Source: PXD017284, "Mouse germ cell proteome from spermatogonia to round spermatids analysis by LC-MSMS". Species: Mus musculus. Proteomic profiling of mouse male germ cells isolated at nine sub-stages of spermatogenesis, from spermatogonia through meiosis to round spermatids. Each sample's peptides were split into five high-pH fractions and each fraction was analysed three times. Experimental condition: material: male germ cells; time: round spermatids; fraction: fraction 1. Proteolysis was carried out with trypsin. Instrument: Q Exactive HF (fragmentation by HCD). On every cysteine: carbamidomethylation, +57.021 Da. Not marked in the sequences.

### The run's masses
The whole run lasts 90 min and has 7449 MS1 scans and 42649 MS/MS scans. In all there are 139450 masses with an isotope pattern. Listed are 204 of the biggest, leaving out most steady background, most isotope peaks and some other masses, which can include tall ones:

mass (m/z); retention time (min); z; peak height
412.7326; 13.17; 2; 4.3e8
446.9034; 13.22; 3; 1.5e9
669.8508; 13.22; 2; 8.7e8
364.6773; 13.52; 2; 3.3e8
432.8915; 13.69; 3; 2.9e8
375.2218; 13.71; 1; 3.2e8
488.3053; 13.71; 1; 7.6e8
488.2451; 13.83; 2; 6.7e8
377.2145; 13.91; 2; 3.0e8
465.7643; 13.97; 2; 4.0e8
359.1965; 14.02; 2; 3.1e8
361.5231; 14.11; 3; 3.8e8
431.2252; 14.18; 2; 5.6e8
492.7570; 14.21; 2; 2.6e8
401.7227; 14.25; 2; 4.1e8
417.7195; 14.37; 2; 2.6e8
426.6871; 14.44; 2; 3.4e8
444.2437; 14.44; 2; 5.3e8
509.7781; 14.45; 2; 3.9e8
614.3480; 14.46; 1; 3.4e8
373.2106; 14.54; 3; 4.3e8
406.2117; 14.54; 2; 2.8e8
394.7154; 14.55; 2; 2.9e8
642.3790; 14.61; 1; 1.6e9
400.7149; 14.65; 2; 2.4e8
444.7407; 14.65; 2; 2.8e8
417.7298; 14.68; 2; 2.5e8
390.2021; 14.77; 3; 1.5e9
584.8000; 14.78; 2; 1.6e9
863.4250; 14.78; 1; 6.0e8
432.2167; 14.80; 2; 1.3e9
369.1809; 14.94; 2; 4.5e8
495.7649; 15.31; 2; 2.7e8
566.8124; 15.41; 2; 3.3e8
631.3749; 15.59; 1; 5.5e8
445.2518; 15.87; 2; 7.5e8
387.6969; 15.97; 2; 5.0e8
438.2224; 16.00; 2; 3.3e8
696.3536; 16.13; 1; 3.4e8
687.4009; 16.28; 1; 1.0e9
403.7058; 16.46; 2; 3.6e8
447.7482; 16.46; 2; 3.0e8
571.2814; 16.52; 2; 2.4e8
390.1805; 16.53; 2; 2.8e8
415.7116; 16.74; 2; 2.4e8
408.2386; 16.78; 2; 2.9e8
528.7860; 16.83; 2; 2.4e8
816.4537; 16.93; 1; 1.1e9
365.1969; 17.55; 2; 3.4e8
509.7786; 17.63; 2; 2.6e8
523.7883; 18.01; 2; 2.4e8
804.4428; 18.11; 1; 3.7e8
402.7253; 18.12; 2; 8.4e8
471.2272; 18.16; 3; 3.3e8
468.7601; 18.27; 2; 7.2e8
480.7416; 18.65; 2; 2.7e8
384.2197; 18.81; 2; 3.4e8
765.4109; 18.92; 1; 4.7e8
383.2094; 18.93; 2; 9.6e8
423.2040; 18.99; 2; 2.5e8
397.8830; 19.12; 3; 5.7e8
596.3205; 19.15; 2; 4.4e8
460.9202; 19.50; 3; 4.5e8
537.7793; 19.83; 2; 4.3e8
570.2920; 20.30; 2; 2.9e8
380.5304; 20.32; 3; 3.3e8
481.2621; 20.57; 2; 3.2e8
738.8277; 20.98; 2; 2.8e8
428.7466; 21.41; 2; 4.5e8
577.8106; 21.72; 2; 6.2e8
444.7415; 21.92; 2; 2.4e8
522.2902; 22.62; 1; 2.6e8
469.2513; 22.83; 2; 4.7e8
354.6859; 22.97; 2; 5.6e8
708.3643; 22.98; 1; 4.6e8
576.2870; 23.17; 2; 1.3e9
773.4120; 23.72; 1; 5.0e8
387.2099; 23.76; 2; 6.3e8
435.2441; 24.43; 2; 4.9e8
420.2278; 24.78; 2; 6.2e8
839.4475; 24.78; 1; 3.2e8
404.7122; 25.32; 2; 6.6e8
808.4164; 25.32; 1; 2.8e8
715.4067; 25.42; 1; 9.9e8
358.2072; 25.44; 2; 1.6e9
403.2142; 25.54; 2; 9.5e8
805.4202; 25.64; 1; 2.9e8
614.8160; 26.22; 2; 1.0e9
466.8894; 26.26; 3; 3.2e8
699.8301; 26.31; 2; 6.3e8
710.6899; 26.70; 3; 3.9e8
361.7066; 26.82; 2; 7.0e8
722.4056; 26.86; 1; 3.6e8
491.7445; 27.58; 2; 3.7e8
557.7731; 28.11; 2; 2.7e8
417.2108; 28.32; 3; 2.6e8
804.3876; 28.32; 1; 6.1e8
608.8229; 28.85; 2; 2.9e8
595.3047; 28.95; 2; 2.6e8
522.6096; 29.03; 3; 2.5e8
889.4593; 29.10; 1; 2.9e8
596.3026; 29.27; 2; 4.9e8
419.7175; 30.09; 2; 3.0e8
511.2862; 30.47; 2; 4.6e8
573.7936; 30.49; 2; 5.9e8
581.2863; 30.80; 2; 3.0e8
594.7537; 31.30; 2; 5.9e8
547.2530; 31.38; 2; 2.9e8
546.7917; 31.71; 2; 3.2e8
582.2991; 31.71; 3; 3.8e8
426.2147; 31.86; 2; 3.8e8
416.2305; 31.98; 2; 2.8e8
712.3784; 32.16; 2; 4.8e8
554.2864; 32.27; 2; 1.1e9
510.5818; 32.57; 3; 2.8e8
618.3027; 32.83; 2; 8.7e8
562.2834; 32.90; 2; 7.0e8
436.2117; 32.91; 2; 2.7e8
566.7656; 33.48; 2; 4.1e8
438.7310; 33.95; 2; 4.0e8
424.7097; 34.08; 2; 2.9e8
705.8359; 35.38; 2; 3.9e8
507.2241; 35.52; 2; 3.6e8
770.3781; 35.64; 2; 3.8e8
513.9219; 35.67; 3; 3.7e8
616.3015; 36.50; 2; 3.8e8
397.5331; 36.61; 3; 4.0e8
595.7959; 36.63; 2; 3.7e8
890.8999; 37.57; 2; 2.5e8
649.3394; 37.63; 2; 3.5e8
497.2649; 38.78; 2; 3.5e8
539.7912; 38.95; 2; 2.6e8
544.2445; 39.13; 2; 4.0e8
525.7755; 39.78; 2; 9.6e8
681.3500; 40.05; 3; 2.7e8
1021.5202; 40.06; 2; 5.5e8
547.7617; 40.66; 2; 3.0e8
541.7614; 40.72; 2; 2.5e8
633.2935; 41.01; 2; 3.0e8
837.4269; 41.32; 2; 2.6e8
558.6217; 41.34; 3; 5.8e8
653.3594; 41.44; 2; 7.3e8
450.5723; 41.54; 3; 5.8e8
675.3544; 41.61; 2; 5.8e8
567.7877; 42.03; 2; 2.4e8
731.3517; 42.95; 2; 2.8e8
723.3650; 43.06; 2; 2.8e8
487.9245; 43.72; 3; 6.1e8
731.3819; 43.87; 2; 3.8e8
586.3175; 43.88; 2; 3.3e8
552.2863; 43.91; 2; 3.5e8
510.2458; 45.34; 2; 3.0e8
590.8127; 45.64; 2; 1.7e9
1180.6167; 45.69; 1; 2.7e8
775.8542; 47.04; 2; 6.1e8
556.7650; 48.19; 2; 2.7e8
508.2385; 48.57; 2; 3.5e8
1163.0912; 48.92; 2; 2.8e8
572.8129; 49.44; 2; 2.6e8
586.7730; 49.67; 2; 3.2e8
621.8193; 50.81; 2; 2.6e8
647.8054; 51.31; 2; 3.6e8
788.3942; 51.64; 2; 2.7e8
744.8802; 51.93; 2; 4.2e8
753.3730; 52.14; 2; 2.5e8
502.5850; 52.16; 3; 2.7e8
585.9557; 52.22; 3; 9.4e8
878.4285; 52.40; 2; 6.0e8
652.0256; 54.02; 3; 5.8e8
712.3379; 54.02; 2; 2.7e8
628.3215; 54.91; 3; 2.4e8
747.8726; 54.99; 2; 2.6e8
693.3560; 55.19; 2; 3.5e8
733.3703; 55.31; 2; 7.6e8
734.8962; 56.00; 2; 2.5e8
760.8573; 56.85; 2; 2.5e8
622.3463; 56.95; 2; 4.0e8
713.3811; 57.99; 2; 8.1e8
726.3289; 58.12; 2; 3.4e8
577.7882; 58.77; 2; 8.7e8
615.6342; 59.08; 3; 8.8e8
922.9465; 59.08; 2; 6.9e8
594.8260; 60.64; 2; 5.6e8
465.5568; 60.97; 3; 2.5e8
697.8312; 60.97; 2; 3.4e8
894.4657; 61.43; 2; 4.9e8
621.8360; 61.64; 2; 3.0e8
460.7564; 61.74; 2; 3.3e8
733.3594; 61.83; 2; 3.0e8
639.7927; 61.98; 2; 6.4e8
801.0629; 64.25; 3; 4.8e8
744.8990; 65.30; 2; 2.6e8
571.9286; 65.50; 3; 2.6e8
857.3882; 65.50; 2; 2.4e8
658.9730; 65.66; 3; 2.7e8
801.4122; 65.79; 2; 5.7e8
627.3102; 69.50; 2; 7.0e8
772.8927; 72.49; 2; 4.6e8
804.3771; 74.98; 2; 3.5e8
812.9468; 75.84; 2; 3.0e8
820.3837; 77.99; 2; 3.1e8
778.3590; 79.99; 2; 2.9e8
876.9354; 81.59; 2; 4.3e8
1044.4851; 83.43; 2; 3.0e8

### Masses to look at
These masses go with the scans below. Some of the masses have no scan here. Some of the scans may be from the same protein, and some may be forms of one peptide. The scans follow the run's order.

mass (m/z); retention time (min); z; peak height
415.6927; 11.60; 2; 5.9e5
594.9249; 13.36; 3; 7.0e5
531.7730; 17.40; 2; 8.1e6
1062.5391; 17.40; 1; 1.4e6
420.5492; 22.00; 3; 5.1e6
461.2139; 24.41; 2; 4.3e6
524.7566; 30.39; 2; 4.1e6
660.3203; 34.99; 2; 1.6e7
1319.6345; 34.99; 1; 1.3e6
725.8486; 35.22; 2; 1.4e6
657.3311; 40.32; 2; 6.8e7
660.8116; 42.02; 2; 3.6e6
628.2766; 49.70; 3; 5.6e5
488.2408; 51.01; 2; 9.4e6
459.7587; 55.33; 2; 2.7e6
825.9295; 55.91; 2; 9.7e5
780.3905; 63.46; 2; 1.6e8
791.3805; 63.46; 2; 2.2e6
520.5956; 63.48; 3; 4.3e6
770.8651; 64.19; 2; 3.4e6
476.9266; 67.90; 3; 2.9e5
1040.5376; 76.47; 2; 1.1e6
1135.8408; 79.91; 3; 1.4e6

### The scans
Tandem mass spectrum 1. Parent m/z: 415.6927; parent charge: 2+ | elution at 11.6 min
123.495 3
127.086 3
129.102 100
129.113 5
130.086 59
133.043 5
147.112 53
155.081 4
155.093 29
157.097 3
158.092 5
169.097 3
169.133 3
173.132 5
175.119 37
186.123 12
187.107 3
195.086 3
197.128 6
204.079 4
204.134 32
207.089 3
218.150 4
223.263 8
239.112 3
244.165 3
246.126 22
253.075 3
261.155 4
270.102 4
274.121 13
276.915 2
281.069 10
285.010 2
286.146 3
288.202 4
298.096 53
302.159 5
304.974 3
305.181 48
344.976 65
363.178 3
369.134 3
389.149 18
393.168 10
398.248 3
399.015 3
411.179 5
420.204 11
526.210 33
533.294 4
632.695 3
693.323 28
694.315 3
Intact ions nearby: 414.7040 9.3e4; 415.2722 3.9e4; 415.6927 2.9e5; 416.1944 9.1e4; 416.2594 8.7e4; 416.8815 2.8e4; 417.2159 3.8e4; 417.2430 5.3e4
Peptide: HCLDTGK
Match confidence: almost certain
Other contenders: none
Source protein: Cyclin-dependent kinase 12 (Cdk12, Q14AX6)
Fragment ions:
129.102  y1-H2O
130.086  y1-NH3
133.043  imm. C(cam)
147.112  y1
186.123  y2-H2O
187.107  y2-NH3
204.134  y2
246.126  CL-CO internal
270.102  a2
274.121  CL internal
298.096  b2
305.181  y3
389.149  CLD internal
393.168  b3-H2O
411.179  b3
420.204  y4
526.210  b4
533.294  y5
693.323  y6

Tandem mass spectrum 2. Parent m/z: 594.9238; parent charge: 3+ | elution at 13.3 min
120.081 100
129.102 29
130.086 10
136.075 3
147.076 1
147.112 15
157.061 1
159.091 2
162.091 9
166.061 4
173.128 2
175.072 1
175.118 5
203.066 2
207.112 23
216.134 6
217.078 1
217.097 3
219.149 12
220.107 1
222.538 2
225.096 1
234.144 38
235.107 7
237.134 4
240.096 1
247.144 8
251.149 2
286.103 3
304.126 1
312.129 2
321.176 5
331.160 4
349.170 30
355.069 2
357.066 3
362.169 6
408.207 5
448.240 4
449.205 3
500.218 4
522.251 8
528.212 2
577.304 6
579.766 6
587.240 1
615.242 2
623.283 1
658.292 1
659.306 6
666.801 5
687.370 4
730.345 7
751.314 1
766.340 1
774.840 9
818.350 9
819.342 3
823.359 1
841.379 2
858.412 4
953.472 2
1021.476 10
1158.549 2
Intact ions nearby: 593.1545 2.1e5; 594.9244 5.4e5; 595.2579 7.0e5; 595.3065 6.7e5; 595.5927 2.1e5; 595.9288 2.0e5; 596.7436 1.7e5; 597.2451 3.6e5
Peptide: FSSESSHYQAHNSSSK
Match confidence: almost certain
Other contenders: none
Source protein: Testis-expressed protein 15 (Tex15, F8VPN2)
Fragment ions:
120.081  imm. F
129.102  y1-H2O
130.086  y1-NH3
136.075  imm. Y
147.076  SS-CO internal
147.112  y1
157.061  SS-H2O internal
175.072  SS internal
207.112  a2
216.134  y2-H2O
217.097  b2-H2O
225.096  SH internal
234.144  y2
235.107  b2
304.126  b3-H2O
312.129  SSH internal
321.176  y3
408.207  y4
522.251  y5
579.766  y10 2+
623.283  y11 2+
658.292  y12-NH3 2+
659.306  y6
666.801  y12 2+
730.345  y7
774.840  y14 2+
818.350  y15 2+
841.379  y8-NH3
858.412  y8
1021.476  y9

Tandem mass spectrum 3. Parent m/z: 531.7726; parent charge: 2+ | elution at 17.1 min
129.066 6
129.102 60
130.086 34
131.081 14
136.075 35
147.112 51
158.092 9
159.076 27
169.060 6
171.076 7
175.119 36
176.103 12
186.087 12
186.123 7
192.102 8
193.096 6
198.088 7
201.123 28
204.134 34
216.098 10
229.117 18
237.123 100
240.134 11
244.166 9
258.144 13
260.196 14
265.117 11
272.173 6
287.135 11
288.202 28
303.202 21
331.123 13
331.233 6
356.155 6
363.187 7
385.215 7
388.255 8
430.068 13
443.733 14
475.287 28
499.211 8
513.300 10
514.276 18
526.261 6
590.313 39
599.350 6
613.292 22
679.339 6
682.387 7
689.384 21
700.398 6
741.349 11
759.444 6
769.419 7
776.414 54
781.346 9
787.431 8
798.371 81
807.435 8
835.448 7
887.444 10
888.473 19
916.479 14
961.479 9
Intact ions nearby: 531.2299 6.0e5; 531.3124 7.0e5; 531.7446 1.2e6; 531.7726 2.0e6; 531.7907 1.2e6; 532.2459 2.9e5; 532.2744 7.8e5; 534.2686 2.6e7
Peptide: TGQSVDSGAIK
Match confidence: almost certain
Other contenders: none
Source protein: Golgi-associated PDZ and coiled-coil motif-containing protein (Gopc, Q8BH60)
Fragment ions:
129.102  y1-H2O
130.086  y1-NH3
131.081  a2
147.112  y1
159.076  b2
198.088  SGA-H2O internal
216.098  SGA internal
260.196  y2
287.135  b3
331.123  DSGA internal
331.233  y3
356.155  b4-H2O
388.255  y4
443.733  y9-H2O 2+
475.287  y5
590.313  y6
689.384  y7
776.414  y8
887.444  y9-NH3
Probably co-isolated: TYGQSTYSR/2 at m/z 531.74, with y1 175.119, b2 265.117, y4 526.261, y5 613.292, y6 741.349, y7 798.371

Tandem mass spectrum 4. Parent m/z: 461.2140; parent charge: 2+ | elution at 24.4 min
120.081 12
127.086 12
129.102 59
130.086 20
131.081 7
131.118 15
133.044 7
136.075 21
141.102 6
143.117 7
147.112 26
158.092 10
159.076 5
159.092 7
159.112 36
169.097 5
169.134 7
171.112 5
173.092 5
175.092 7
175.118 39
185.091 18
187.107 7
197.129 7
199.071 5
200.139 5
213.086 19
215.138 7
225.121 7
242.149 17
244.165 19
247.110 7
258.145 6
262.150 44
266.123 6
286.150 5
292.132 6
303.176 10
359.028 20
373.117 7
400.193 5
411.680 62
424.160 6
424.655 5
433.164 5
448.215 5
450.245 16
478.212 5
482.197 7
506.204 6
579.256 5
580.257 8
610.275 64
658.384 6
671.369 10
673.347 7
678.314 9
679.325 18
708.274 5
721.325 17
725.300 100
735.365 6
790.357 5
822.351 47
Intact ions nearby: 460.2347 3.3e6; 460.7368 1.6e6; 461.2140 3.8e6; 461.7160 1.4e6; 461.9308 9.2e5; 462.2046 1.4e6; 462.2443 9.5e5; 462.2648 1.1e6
Peptide: VPDCFQR
Match confidence: almost certain
Other contenders: none
Source protein: E3 ubiquitin-protein ligase UBR5 (Ubr5, Q80TP3)
Fragment ions:
120.081  imm. F
133.044  imm. C(cam)
158.092  y1-NH3
169.134  a2
175.118  y1
197.129  b2
286.150  y2-NH3
303.176  y2
373.117  PDC internal
411.680  y6 2+
450.245  y3
610.275  y4
708.274  y5-NH3
725.300  y5
822.351  y6

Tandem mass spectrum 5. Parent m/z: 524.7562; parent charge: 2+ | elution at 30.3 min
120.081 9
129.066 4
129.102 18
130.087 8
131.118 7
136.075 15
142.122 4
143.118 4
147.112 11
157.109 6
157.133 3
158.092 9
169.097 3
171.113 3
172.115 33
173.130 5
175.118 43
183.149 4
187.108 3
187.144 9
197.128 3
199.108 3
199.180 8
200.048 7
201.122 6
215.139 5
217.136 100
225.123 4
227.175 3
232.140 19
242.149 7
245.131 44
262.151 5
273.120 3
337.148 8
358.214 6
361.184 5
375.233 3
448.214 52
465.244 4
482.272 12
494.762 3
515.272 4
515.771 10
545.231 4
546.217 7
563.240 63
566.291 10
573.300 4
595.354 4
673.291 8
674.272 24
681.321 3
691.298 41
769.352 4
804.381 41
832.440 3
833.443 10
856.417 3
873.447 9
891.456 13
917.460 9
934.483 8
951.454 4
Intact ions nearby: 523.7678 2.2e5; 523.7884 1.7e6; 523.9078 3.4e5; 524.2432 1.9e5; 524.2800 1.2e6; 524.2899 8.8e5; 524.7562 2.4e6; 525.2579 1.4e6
Peptide: MLLQN[+0.9840]SEGR
Match confidence: almost certain
Other contenders: none
Source protein: U5 small nuclear ribonucleoprotein 200 kDa helicase (Snrnp200, Q6P4T2)
Fragment ions:
157.109  y1-H2O
158.092  y1-NH3
175.118  y1
199.180  LL-CO internal
217.136  a2
227.175  LL internal
232.140  y2
242.149  LQ internal
245.131  b2
273.120  y5-H2O 2+
337.148  y6-H2O 2+
358.214  b3
361.184  y3
448.214  y4
545.231  y5-H2O
546.217  y5-NH3
563.240  y5
673.291  y6-H2O
674.272  y6-NH3
691.298  y6
804.381  y7
917.460  y8

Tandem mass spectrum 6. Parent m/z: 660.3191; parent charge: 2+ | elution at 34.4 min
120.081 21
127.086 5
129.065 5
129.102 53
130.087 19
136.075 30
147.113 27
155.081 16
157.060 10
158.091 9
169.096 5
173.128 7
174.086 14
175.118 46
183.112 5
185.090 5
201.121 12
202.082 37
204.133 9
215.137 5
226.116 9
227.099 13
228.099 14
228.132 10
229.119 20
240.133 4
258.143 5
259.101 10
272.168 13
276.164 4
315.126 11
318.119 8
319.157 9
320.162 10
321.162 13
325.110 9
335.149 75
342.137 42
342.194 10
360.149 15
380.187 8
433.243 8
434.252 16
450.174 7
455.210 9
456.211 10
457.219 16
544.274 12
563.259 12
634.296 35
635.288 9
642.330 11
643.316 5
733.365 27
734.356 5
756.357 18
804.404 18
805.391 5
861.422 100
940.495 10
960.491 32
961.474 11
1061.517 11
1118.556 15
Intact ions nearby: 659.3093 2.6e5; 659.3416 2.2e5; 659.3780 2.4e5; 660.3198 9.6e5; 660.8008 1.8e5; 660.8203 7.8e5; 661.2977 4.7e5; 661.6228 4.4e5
Peptide: NSGTVGAVALDCR
Match confidence: almost certain
Other contenders: none
Source protein: Isoaspartyl peptidase/L-asparaginase (Asrgl1, Q8C0M9)
Fragment ions:
129.065  GA internal
158.091  y1-NH3
173.128  TV-CO internal
174.086  a2
175.118  y1
183.112  TV-H2O internal
201.121  TV internal
202.082  b2
228.132  VGA internal
229.119  LD internal
240.133  GTV-H2O internal
258.143  GTV internal
259.101  b3
318.119  y2-NH3
335.149  y2
342.137  b4-H2O
360.149  b4
450.174  y3
563.259  y4
634.296  y5
733.365  y6
804.404  y7
861.422  y8
960.491  y9
1118.556  y11

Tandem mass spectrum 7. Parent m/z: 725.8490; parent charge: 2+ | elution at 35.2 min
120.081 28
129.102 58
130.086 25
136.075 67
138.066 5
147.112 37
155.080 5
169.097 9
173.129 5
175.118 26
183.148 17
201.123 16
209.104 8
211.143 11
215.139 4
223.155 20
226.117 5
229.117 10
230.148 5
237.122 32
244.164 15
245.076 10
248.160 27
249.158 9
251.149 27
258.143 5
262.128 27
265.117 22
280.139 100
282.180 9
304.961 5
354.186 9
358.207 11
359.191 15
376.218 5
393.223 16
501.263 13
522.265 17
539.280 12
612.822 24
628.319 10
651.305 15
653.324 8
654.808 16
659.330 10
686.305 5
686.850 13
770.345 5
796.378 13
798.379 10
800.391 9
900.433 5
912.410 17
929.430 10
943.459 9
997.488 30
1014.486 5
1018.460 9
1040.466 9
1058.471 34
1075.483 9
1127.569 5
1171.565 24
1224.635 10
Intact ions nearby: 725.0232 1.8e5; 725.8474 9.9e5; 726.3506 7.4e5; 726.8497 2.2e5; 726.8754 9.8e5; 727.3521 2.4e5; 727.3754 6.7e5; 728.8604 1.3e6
Peptide: AAHLEEFNYQTK
Match confidence: almost certain
Other contenders: none
Source protein: Erythroid differentiation-related factor 1 (Edrf1, Q6GQV7)
Fragment ions:
120.081  imm. F
129.102  y1-H2O
130.086  y1-NH3
136.075  imm. Y
147.112  y1
209.104  AH internal
223.155  HL-CO internal
230.148  y2-H2O
248.160  y2
251.149  HL internal
262.128  b3-H2O
280.139  b3
358.207  y3-H2O
359.191  y3-NH3
376.218  y3
393.223  b4
522.265  b5
539.280  y4
651.305  b6
653.324  y5
654.808  y10 2+
798.379  b7
800.391  y6
912.410  b8
929.430  y7
1040.466  y8-H2O
1058.471  y8
1075.483  b9
1171.565  y9

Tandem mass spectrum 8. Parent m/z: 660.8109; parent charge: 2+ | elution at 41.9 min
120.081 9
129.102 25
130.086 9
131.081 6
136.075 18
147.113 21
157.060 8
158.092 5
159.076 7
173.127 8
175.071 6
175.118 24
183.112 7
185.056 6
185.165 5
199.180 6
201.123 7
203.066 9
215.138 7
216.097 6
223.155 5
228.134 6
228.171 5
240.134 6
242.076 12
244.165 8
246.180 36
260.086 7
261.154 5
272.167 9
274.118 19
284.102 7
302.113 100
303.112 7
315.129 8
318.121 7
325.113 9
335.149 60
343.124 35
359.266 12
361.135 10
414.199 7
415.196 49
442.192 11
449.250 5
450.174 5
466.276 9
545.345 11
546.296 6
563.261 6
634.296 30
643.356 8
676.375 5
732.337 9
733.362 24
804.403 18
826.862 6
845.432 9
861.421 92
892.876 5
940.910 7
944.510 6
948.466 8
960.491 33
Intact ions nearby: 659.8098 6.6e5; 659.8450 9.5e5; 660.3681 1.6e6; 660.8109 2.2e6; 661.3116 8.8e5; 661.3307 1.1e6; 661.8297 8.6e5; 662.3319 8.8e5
Against scan 6, this peptide measures about 0.98 Da heavier. Shared peaks include scan 6's y2, y3, y4, y5, y6, y7, y8 and y9. Moved by the same mass: that scan's b2 to 203.066, b3 to 260.086, b4 to 361.135.
Peptide: N[+0.9840]SGTVGAVALDCR
Match confidence: almost certain
Other contenders: none
Source protein: Isoaspartyl peptidase/L-asparaginase (Asrgl1, Q8C0M9)
Fragment ions:
131.081  GT-CO internal
158.092  y1-NH3
159.076  GT internal
173.127  TV-CO internal
175.071  a2
175.118  y1
183.112  TV-H2O internal
185.056  b2-H2O
201.123  TV internal
203.066  b2
228.134  VGA internal
242.076  b3-H2O
260.086  b3
318.121  y2-NH3
335.149  y2
343.124  b4-H2O
361.135  b4
442.192  b5-H2O
450.174  y3
563.261  y4
634.296  y5
733.362  y6
804.403  y7
861.421  y8
960.491  y9

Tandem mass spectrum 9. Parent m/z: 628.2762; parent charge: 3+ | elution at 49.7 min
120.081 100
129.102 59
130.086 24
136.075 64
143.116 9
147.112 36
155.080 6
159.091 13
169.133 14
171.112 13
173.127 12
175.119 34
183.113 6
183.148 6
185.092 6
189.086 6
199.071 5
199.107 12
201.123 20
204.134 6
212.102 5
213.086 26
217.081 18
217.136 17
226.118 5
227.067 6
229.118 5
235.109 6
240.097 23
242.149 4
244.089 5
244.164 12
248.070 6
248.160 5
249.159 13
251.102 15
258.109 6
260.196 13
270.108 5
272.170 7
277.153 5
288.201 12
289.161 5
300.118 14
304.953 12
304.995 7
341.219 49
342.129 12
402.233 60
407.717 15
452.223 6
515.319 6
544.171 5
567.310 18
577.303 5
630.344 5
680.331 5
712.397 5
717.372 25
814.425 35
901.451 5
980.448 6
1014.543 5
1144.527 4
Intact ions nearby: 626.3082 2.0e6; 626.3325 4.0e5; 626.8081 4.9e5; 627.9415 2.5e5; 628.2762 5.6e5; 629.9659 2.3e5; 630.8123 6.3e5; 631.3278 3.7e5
Peptide: SCGSSTPDEFPSDIPGTK selected as M+1
Match confidence: highly likely
Other contenders: none
Source protein: Eukaryotic translation initiation factor 2 subunit 3, Y-linked (Eif2s3y, Q9Z0N2)
Fragment ions:
120.081  imm. F
129.102  y1-H2O
130.086  y1-NH3
147.112  y1
248.070  b2
248.160  y2
249.159  y5-H2O 2+
300.118  PSD internal
342.129  PDE internal
402.233  y4
407.717  y8 2+
515.319  y5
630.344  y6
717.372  y7
814.425  y8

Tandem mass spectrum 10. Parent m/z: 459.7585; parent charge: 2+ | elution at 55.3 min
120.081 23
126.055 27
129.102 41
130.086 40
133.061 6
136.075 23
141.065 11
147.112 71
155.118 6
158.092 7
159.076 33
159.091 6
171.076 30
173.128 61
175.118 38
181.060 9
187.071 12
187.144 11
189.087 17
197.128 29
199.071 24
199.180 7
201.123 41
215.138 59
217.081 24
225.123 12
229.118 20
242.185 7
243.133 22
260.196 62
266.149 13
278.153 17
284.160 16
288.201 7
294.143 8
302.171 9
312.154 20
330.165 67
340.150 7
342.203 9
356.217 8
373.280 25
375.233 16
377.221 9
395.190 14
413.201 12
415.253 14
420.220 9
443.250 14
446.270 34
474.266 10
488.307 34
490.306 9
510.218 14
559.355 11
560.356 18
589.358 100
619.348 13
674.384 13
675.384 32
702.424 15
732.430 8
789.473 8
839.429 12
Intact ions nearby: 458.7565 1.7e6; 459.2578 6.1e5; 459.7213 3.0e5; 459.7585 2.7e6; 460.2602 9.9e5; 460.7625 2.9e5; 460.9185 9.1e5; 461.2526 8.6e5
Peptide: ESITDIIK
Match confidence: almost certain
Other contenders: none
Source protein: Pre-mRNA-splicing factor 18 (Prpf18, Q8BM39)
Fragment ions:
129.102  y1-H2O
130.086  y1-NH3
147.112  y1
189.087  a2
199.071  b2-H2O
217.081  b2
242.185  y2-H2O
260.196  y2
302.171  a3
312.154  b3-H2O
330.165  b3
342.203  DII internal
373.280  y3
413.201  b4-H2O
443.250  ITDI internal
488.307  y4
589.358  y5
789.473  y7

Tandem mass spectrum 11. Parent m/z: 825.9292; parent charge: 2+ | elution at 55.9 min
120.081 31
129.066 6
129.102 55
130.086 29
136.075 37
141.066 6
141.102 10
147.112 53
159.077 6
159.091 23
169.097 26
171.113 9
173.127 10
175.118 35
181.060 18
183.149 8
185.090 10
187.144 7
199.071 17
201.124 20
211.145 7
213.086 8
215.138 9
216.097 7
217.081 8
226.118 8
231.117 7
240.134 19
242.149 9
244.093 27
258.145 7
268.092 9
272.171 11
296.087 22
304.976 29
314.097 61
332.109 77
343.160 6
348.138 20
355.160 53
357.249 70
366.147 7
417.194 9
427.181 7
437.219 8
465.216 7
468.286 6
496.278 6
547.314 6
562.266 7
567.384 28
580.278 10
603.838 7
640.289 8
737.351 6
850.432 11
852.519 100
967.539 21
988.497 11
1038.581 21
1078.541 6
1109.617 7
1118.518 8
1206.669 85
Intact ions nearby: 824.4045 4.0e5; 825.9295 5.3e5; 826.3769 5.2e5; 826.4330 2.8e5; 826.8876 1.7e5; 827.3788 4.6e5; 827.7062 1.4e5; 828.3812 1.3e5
Peptide: ESDLPAADPSTPIPLK
Match confidence: almost certain
Other contenders: none
Source protein: Erythroid differentiation-related factor 1 (Edrf1, Q6GQV7)
Fragment ions:
129.102  y1-H2O
130.086  y1-NH3
141.102  PA-CO internal
147.112  y1
169.097  PA internal
183.149  LP-CO internal
185.090  PS internal
199.071  b2-H2O
211.145  LP internal
213.086  DP internal
217.081  b2
240.134  PAA internal
314.097  b3-H2O
332.109  b3
355.160  PAAD internal
357.249  y3
427.181  b4-H2O
496.278  PSTPI internal
567.384  y5
603.838  y12 2+
852.519  y8
967.539  y9
1038.581  y10
1109.617  y11
1206.669  y12

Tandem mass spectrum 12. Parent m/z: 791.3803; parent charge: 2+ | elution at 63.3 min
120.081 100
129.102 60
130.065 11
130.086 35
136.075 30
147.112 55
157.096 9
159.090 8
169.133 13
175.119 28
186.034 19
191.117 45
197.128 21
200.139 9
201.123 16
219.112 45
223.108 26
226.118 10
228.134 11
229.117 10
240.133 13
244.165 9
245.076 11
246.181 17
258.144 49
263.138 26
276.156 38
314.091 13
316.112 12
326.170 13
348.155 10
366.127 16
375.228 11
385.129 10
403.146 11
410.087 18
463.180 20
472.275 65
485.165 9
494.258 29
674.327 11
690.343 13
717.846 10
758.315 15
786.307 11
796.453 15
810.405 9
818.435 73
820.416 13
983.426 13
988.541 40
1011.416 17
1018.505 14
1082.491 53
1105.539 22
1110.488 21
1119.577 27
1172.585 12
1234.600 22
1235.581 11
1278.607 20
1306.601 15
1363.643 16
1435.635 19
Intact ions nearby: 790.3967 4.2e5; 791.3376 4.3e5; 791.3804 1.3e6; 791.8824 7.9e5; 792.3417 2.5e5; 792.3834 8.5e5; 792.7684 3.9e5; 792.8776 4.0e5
Peptide: unassigned

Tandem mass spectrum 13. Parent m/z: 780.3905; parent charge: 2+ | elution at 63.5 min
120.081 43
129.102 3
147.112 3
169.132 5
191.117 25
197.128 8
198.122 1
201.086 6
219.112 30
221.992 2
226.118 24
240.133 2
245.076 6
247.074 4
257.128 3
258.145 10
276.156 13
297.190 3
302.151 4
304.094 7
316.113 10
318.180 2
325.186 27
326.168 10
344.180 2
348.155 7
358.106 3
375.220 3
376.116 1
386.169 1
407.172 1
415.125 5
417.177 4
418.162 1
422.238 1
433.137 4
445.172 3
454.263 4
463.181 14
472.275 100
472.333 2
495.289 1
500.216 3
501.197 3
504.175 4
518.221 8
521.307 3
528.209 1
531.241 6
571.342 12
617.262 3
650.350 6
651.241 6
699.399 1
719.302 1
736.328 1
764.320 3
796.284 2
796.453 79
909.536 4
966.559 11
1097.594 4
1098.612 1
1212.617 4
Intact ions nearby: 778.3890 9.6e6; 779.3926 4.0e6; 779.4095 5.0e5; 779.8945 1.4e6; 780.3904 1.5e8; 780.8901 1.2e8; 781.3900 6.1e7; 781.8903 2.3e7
Peptide: FAEDMGIPQVPVEK
Match confidence: almost certain
Other contenders: none
Source protein: Isoaspartyl peptidase/L-asparaginase (Asrgl1, Q8C0M9)
Fragment ions:
120.081  imm. F
129.102  y1-H2O
147.112  y1
169.132  VP-CO internal
191.117  a2
197.128  VP internal
198.122  PQ-CO internal
201.086  AE internal
219.112  b2
226.118  PQ internal
245.076  ED internal
247.074  DM internal
258.145  y2-H2O
276.156  y2
302.151  MGI internal
304.094  DMG internal
316.113  AED internal
325.186  PQV internal
326.168  PVE internal
348.155  b3
358.106  EDM-H2O internal
375.220  y3
376.116  EDM internal
417.177  DMGI internal
422.238  PQVP internal
433.137  EDMG internal
445.172  b4-H2O
454.263  y4-H2O
463.181  b4
472.275  y4
521.307  PQVPV internal
571.342  y5
650.350  PQVPVE internal
651.241  b6
699.399  y6
736.328  a7
764.320  b7
796.453  y7
909.536  y8
966.559  y9
1097.594  y10
1212.617  y11

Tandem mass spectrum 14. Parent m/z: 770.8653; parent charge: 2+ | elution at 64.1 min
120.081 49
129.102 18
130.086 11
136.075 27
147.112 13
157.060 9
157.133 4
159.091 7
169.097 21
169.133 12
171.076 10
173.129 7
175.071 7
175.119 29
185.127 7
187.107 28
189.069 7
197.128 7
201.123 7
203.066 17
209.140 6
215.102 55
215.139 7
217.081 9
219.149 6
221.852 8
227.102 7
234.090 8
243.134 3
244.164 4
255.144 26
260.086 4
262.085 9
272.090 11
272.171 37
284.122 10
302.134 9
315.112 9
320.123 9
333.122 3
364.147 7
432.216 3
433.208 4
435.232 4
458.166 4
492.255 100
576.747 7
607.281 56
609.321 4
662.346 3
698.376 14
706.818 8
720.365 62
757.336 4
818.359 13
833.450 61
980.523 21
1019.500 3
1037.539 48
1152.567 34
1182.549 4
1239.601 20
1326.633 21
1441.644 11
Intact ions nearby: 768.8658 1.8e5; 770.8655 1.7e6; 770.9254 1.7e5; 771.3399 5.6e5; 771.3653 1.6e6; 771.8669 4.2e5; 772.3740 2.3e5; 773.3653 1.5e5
Peptide: CTAEQTLQSDFLK
Match confidence: highly likely
Other contenders: none
Source protein: Cyclin-dependent kinase 12 (Cdk12, Q14AX6)
Fragment ions:
120.081  imm. F
129.102  y1-H2O
130.086  y1-NH3
147.112  y1
234.090  a2
262.085  b2
284.122  TAE-H2O internal
302.134  TAE internal
315.112  b3-H2O
333.122  b3
609.321  y5
720.365  y6-NH3
833.450  y7-NH3

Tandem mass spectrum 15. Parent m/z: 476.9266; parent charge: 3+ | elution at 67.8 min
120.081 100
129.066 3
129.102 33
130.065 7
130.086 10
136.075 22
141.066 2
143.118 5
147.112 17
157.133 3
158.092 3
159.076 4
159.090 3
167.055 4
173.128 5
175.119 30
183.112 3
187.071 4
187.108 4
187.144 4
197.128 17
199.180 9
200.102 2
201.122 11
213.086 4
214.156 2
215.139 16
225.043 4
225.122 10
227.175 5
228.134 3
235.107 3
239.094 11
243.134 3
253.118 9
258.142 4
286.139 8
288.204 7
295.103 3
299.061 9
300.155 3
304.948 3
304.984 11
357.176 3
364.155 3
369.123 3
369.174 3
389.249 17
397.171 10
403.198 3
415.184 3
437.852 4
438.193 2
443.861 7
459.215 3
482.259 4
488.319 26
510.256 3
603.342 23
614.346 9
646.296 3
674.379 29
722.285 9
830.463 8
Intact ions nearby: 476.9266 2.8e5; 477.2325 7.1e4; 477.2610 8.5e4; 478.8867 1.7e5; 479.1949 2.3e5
Peptide: EIGDIAGVADVTIR
Match confidence: almost certain
Other contenders: none
Source protein: Transcription initiation factor IIB (Gtf2b, P62915)
Fragment ions:
158.092  y1-NH3
175.119  y1
215.139  a2
225.122  b2-H2O
228.134  AGV internal
243.134  b2
286.139  IGD internal
288.204  y2
300.155  b3
357.176  GDIA internal
389.249  y3
397.171  b4-H2O
415.184  b4
488.319  y4
510.256  b5-H2O
603.342  y5
674.379  y6
830.463  y8

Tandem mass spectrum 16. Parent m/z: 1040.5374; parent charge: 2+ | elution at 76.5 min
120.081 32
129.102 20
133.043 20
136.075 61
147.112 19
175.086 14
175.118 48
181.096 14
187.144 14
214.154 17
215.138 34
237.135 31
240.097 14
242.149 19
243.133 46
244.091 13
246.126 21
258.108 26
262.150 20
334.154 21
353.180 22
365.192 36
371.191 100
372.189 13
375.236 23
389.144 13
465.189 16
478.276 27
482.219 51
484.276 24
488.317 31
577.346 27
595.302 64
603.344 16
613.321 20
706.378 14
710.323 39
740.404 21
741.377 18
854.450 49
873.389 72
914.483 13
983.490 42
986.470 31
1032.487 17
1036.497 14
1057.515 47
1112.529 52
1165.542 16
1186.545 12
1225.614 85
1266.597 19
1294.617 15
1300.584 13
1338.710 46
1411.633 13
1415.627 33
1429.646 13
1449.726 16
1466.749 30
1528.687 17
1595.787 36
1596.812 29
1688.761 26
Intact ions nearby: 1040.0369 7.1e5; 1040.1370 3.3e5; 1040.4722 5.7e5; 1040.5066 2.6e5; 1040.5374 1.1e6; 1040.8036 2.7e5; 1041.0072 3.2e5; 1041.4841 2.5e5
Peptide: IEQLEQLLEENHDIISR selected as M+1
Match confidence: almost certain
Other contenders: none
Source protein: Alpha-mannosidase 2x (Man2a2, Q8BRK9)
Fragment ions:
175.118  y1
214.154  QL-CO internal
215.138  a2
240.097  EQ-H2O internal
242.149  QL internal
243.133  b2
244.091  EN internal
258.108  EQ internal
262.150  y2
353.180  b3-H2O
371.191  b3
375.236  y3
484.276  b4
488.317  y4
595.302  b5-H2O
603.344  y5
613.321  b5
740.404  y6
741.377  b6
854.450  b7
983.490  y8
1112.529  y9
1225.614  b10
1338.710  y11
1449.726  y12-NH3
1466.749  y12
1595.787  y13

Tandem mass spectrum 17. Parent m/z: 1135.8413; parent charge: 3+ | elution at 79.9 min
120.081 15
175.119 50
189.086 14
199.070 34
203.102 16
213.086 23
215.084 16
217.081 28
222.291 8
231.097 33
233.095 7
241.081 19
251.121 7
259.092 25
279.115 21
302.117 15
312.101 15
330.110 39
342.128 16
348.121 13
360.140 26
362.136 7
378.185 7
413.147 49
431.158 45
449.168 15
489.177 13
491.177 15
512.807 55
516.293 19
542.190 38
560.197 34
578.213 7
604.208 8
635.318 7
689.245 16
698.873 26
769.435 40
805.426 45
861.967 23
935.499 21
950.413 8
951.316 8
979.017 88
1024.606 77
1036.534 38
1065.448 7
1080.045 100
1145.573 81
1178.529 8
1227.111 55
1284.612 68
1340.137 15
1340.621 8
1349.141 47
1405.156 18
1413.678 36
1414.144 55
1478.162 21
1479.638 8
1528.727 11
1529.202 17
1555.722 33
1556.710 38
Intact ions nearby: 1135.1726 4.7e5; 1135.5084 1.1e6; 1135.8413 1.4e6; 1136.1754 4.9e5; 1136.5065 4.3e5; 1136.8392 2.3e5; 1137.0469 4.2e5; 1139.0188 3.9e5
Peptide: ESMTEEEDYMSDSFINVQEDVRPGVPMLR selected as M+2
Match confidence: almost certain
Other contenders: none
Source protein: G patch domain-containing protein 11 (Gpatch11, A0A0R4J215)
Fragment ions:
120.081  imm. F
175.119  y1
189.086  a2
199.070  b2-H2O
203.102  TE-CO internal
213.086  TE-H2O internal
215.084  MT-H2O internal
217.081  b2
231.097  TE internal
233.095  MT internal
241.081  EE-H2O internal
259.092  EE internal
330.110  b3-H2O
342.128  TEE-H2O internal
348.121  b3
360.140  TEE internal
362.136  MTE internal
431.158  b4-H2O
449.168  b4
491.177  MTEE internal
512.807  y9 2+
516.293  y4
560.197  b5-H2O
578.213  b5
689.245  b6-H2O
698.873  y12 2+
769.435  y7
805.426  y14 2+
861.967  y15 2+
935.499  y16 2+
951.316  b8
979.017  y17 2+
1024.606  y9
1036.534  y18 2+
1080.045  y19 2+
1145.573  y20 2+
1227.111  y21 2+
1284.612  y22 2+
1340.137  y23-H2O 2+
1340.621  y23-NH3 2+
1349.141  y23 2+
1405.156  y24-NH3 2+
1413.678  y24 2+
1478.162  y25 2+

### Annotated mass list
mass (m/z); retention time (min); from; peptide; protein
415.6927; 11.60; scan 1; HCLDTGK; Cdk12
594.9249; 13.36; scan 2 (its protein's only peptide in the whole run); FSSESSHYQAHNSSSK; Tex15 (rests on one peptide)
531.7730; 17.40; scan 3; TGQSVDSGAIK; Gopc
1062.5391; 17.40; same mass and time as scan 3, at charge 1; TGQSVDSGAIK; Gopc
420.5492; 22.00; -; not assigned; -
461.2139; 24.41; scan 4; VPDCFQR; Ubr5
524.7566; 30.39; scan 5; MLLQN[+0.9840]SEGR; Snrnp200
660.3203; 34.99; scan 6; NSGTVGAVALDCR; Asrgl1
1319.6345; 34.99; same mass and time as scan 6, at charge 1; NSGTVGAVALDCR; Asrgl1
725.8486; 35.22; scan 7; AAHLEEFNYQTK; Edrf1
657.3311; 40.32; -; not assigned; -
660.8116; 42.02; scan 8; N[+0.9840]SGTVGAVALDCR; Asrgl1
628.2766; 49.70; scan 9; SCGSSTPDEFPSDIPGTK selected as M+1; Eif2s3y
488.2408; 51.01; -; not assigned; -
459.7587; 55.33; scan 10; ESITDIIK; Prpf18
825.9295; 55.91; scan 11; ESDLPAADPSTPIPLK; Edrf1
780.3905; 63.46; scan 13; FAEDMGIPQVPVEK; Asrgl1
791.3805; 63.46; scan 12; not assigned; -
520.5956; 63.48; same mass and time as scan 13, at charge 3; FAEDMGIPQVPVEK; Asrgl1
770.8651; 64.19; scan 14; CTAEQTLQSDFLK; Cdk12
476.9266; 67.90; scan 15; EIGDIAGVADVTIR; Gtf2b
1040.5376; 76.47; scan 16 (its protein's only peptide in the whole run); IEQLEQLLEENHDIISR selected as M+1; Man2a2 (rests on one peptide)
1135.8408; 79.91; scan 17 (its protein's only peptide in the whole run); ESMTEEEDYMSDSFINVQEDVRPGVPMLR selected as M+2; Gpatch11 (rests on one peptide)

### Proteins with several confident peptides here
- Scans 1 and 14: 2 peptides of Cyclin-dependent kinase 12 (Cdk12, Q14AX6). These scans cover residues 471-477 and 1005-1017 of its 1484 residues.
- Scans 6, 8 and 13: 2 peptides of Isoaspartyl peptidase/L-asparaginase (Asrgl1, Q8C0M9). These scans cover residues 142-155 and 182-194 of its 326 residues.
- Scans 7 and 11: 2 peptides of Erythroid differentiation-related factor 1 (Edrf1, Q6GQV7). These scans cover residues 622-637 and 763-774 of its 1239 residues.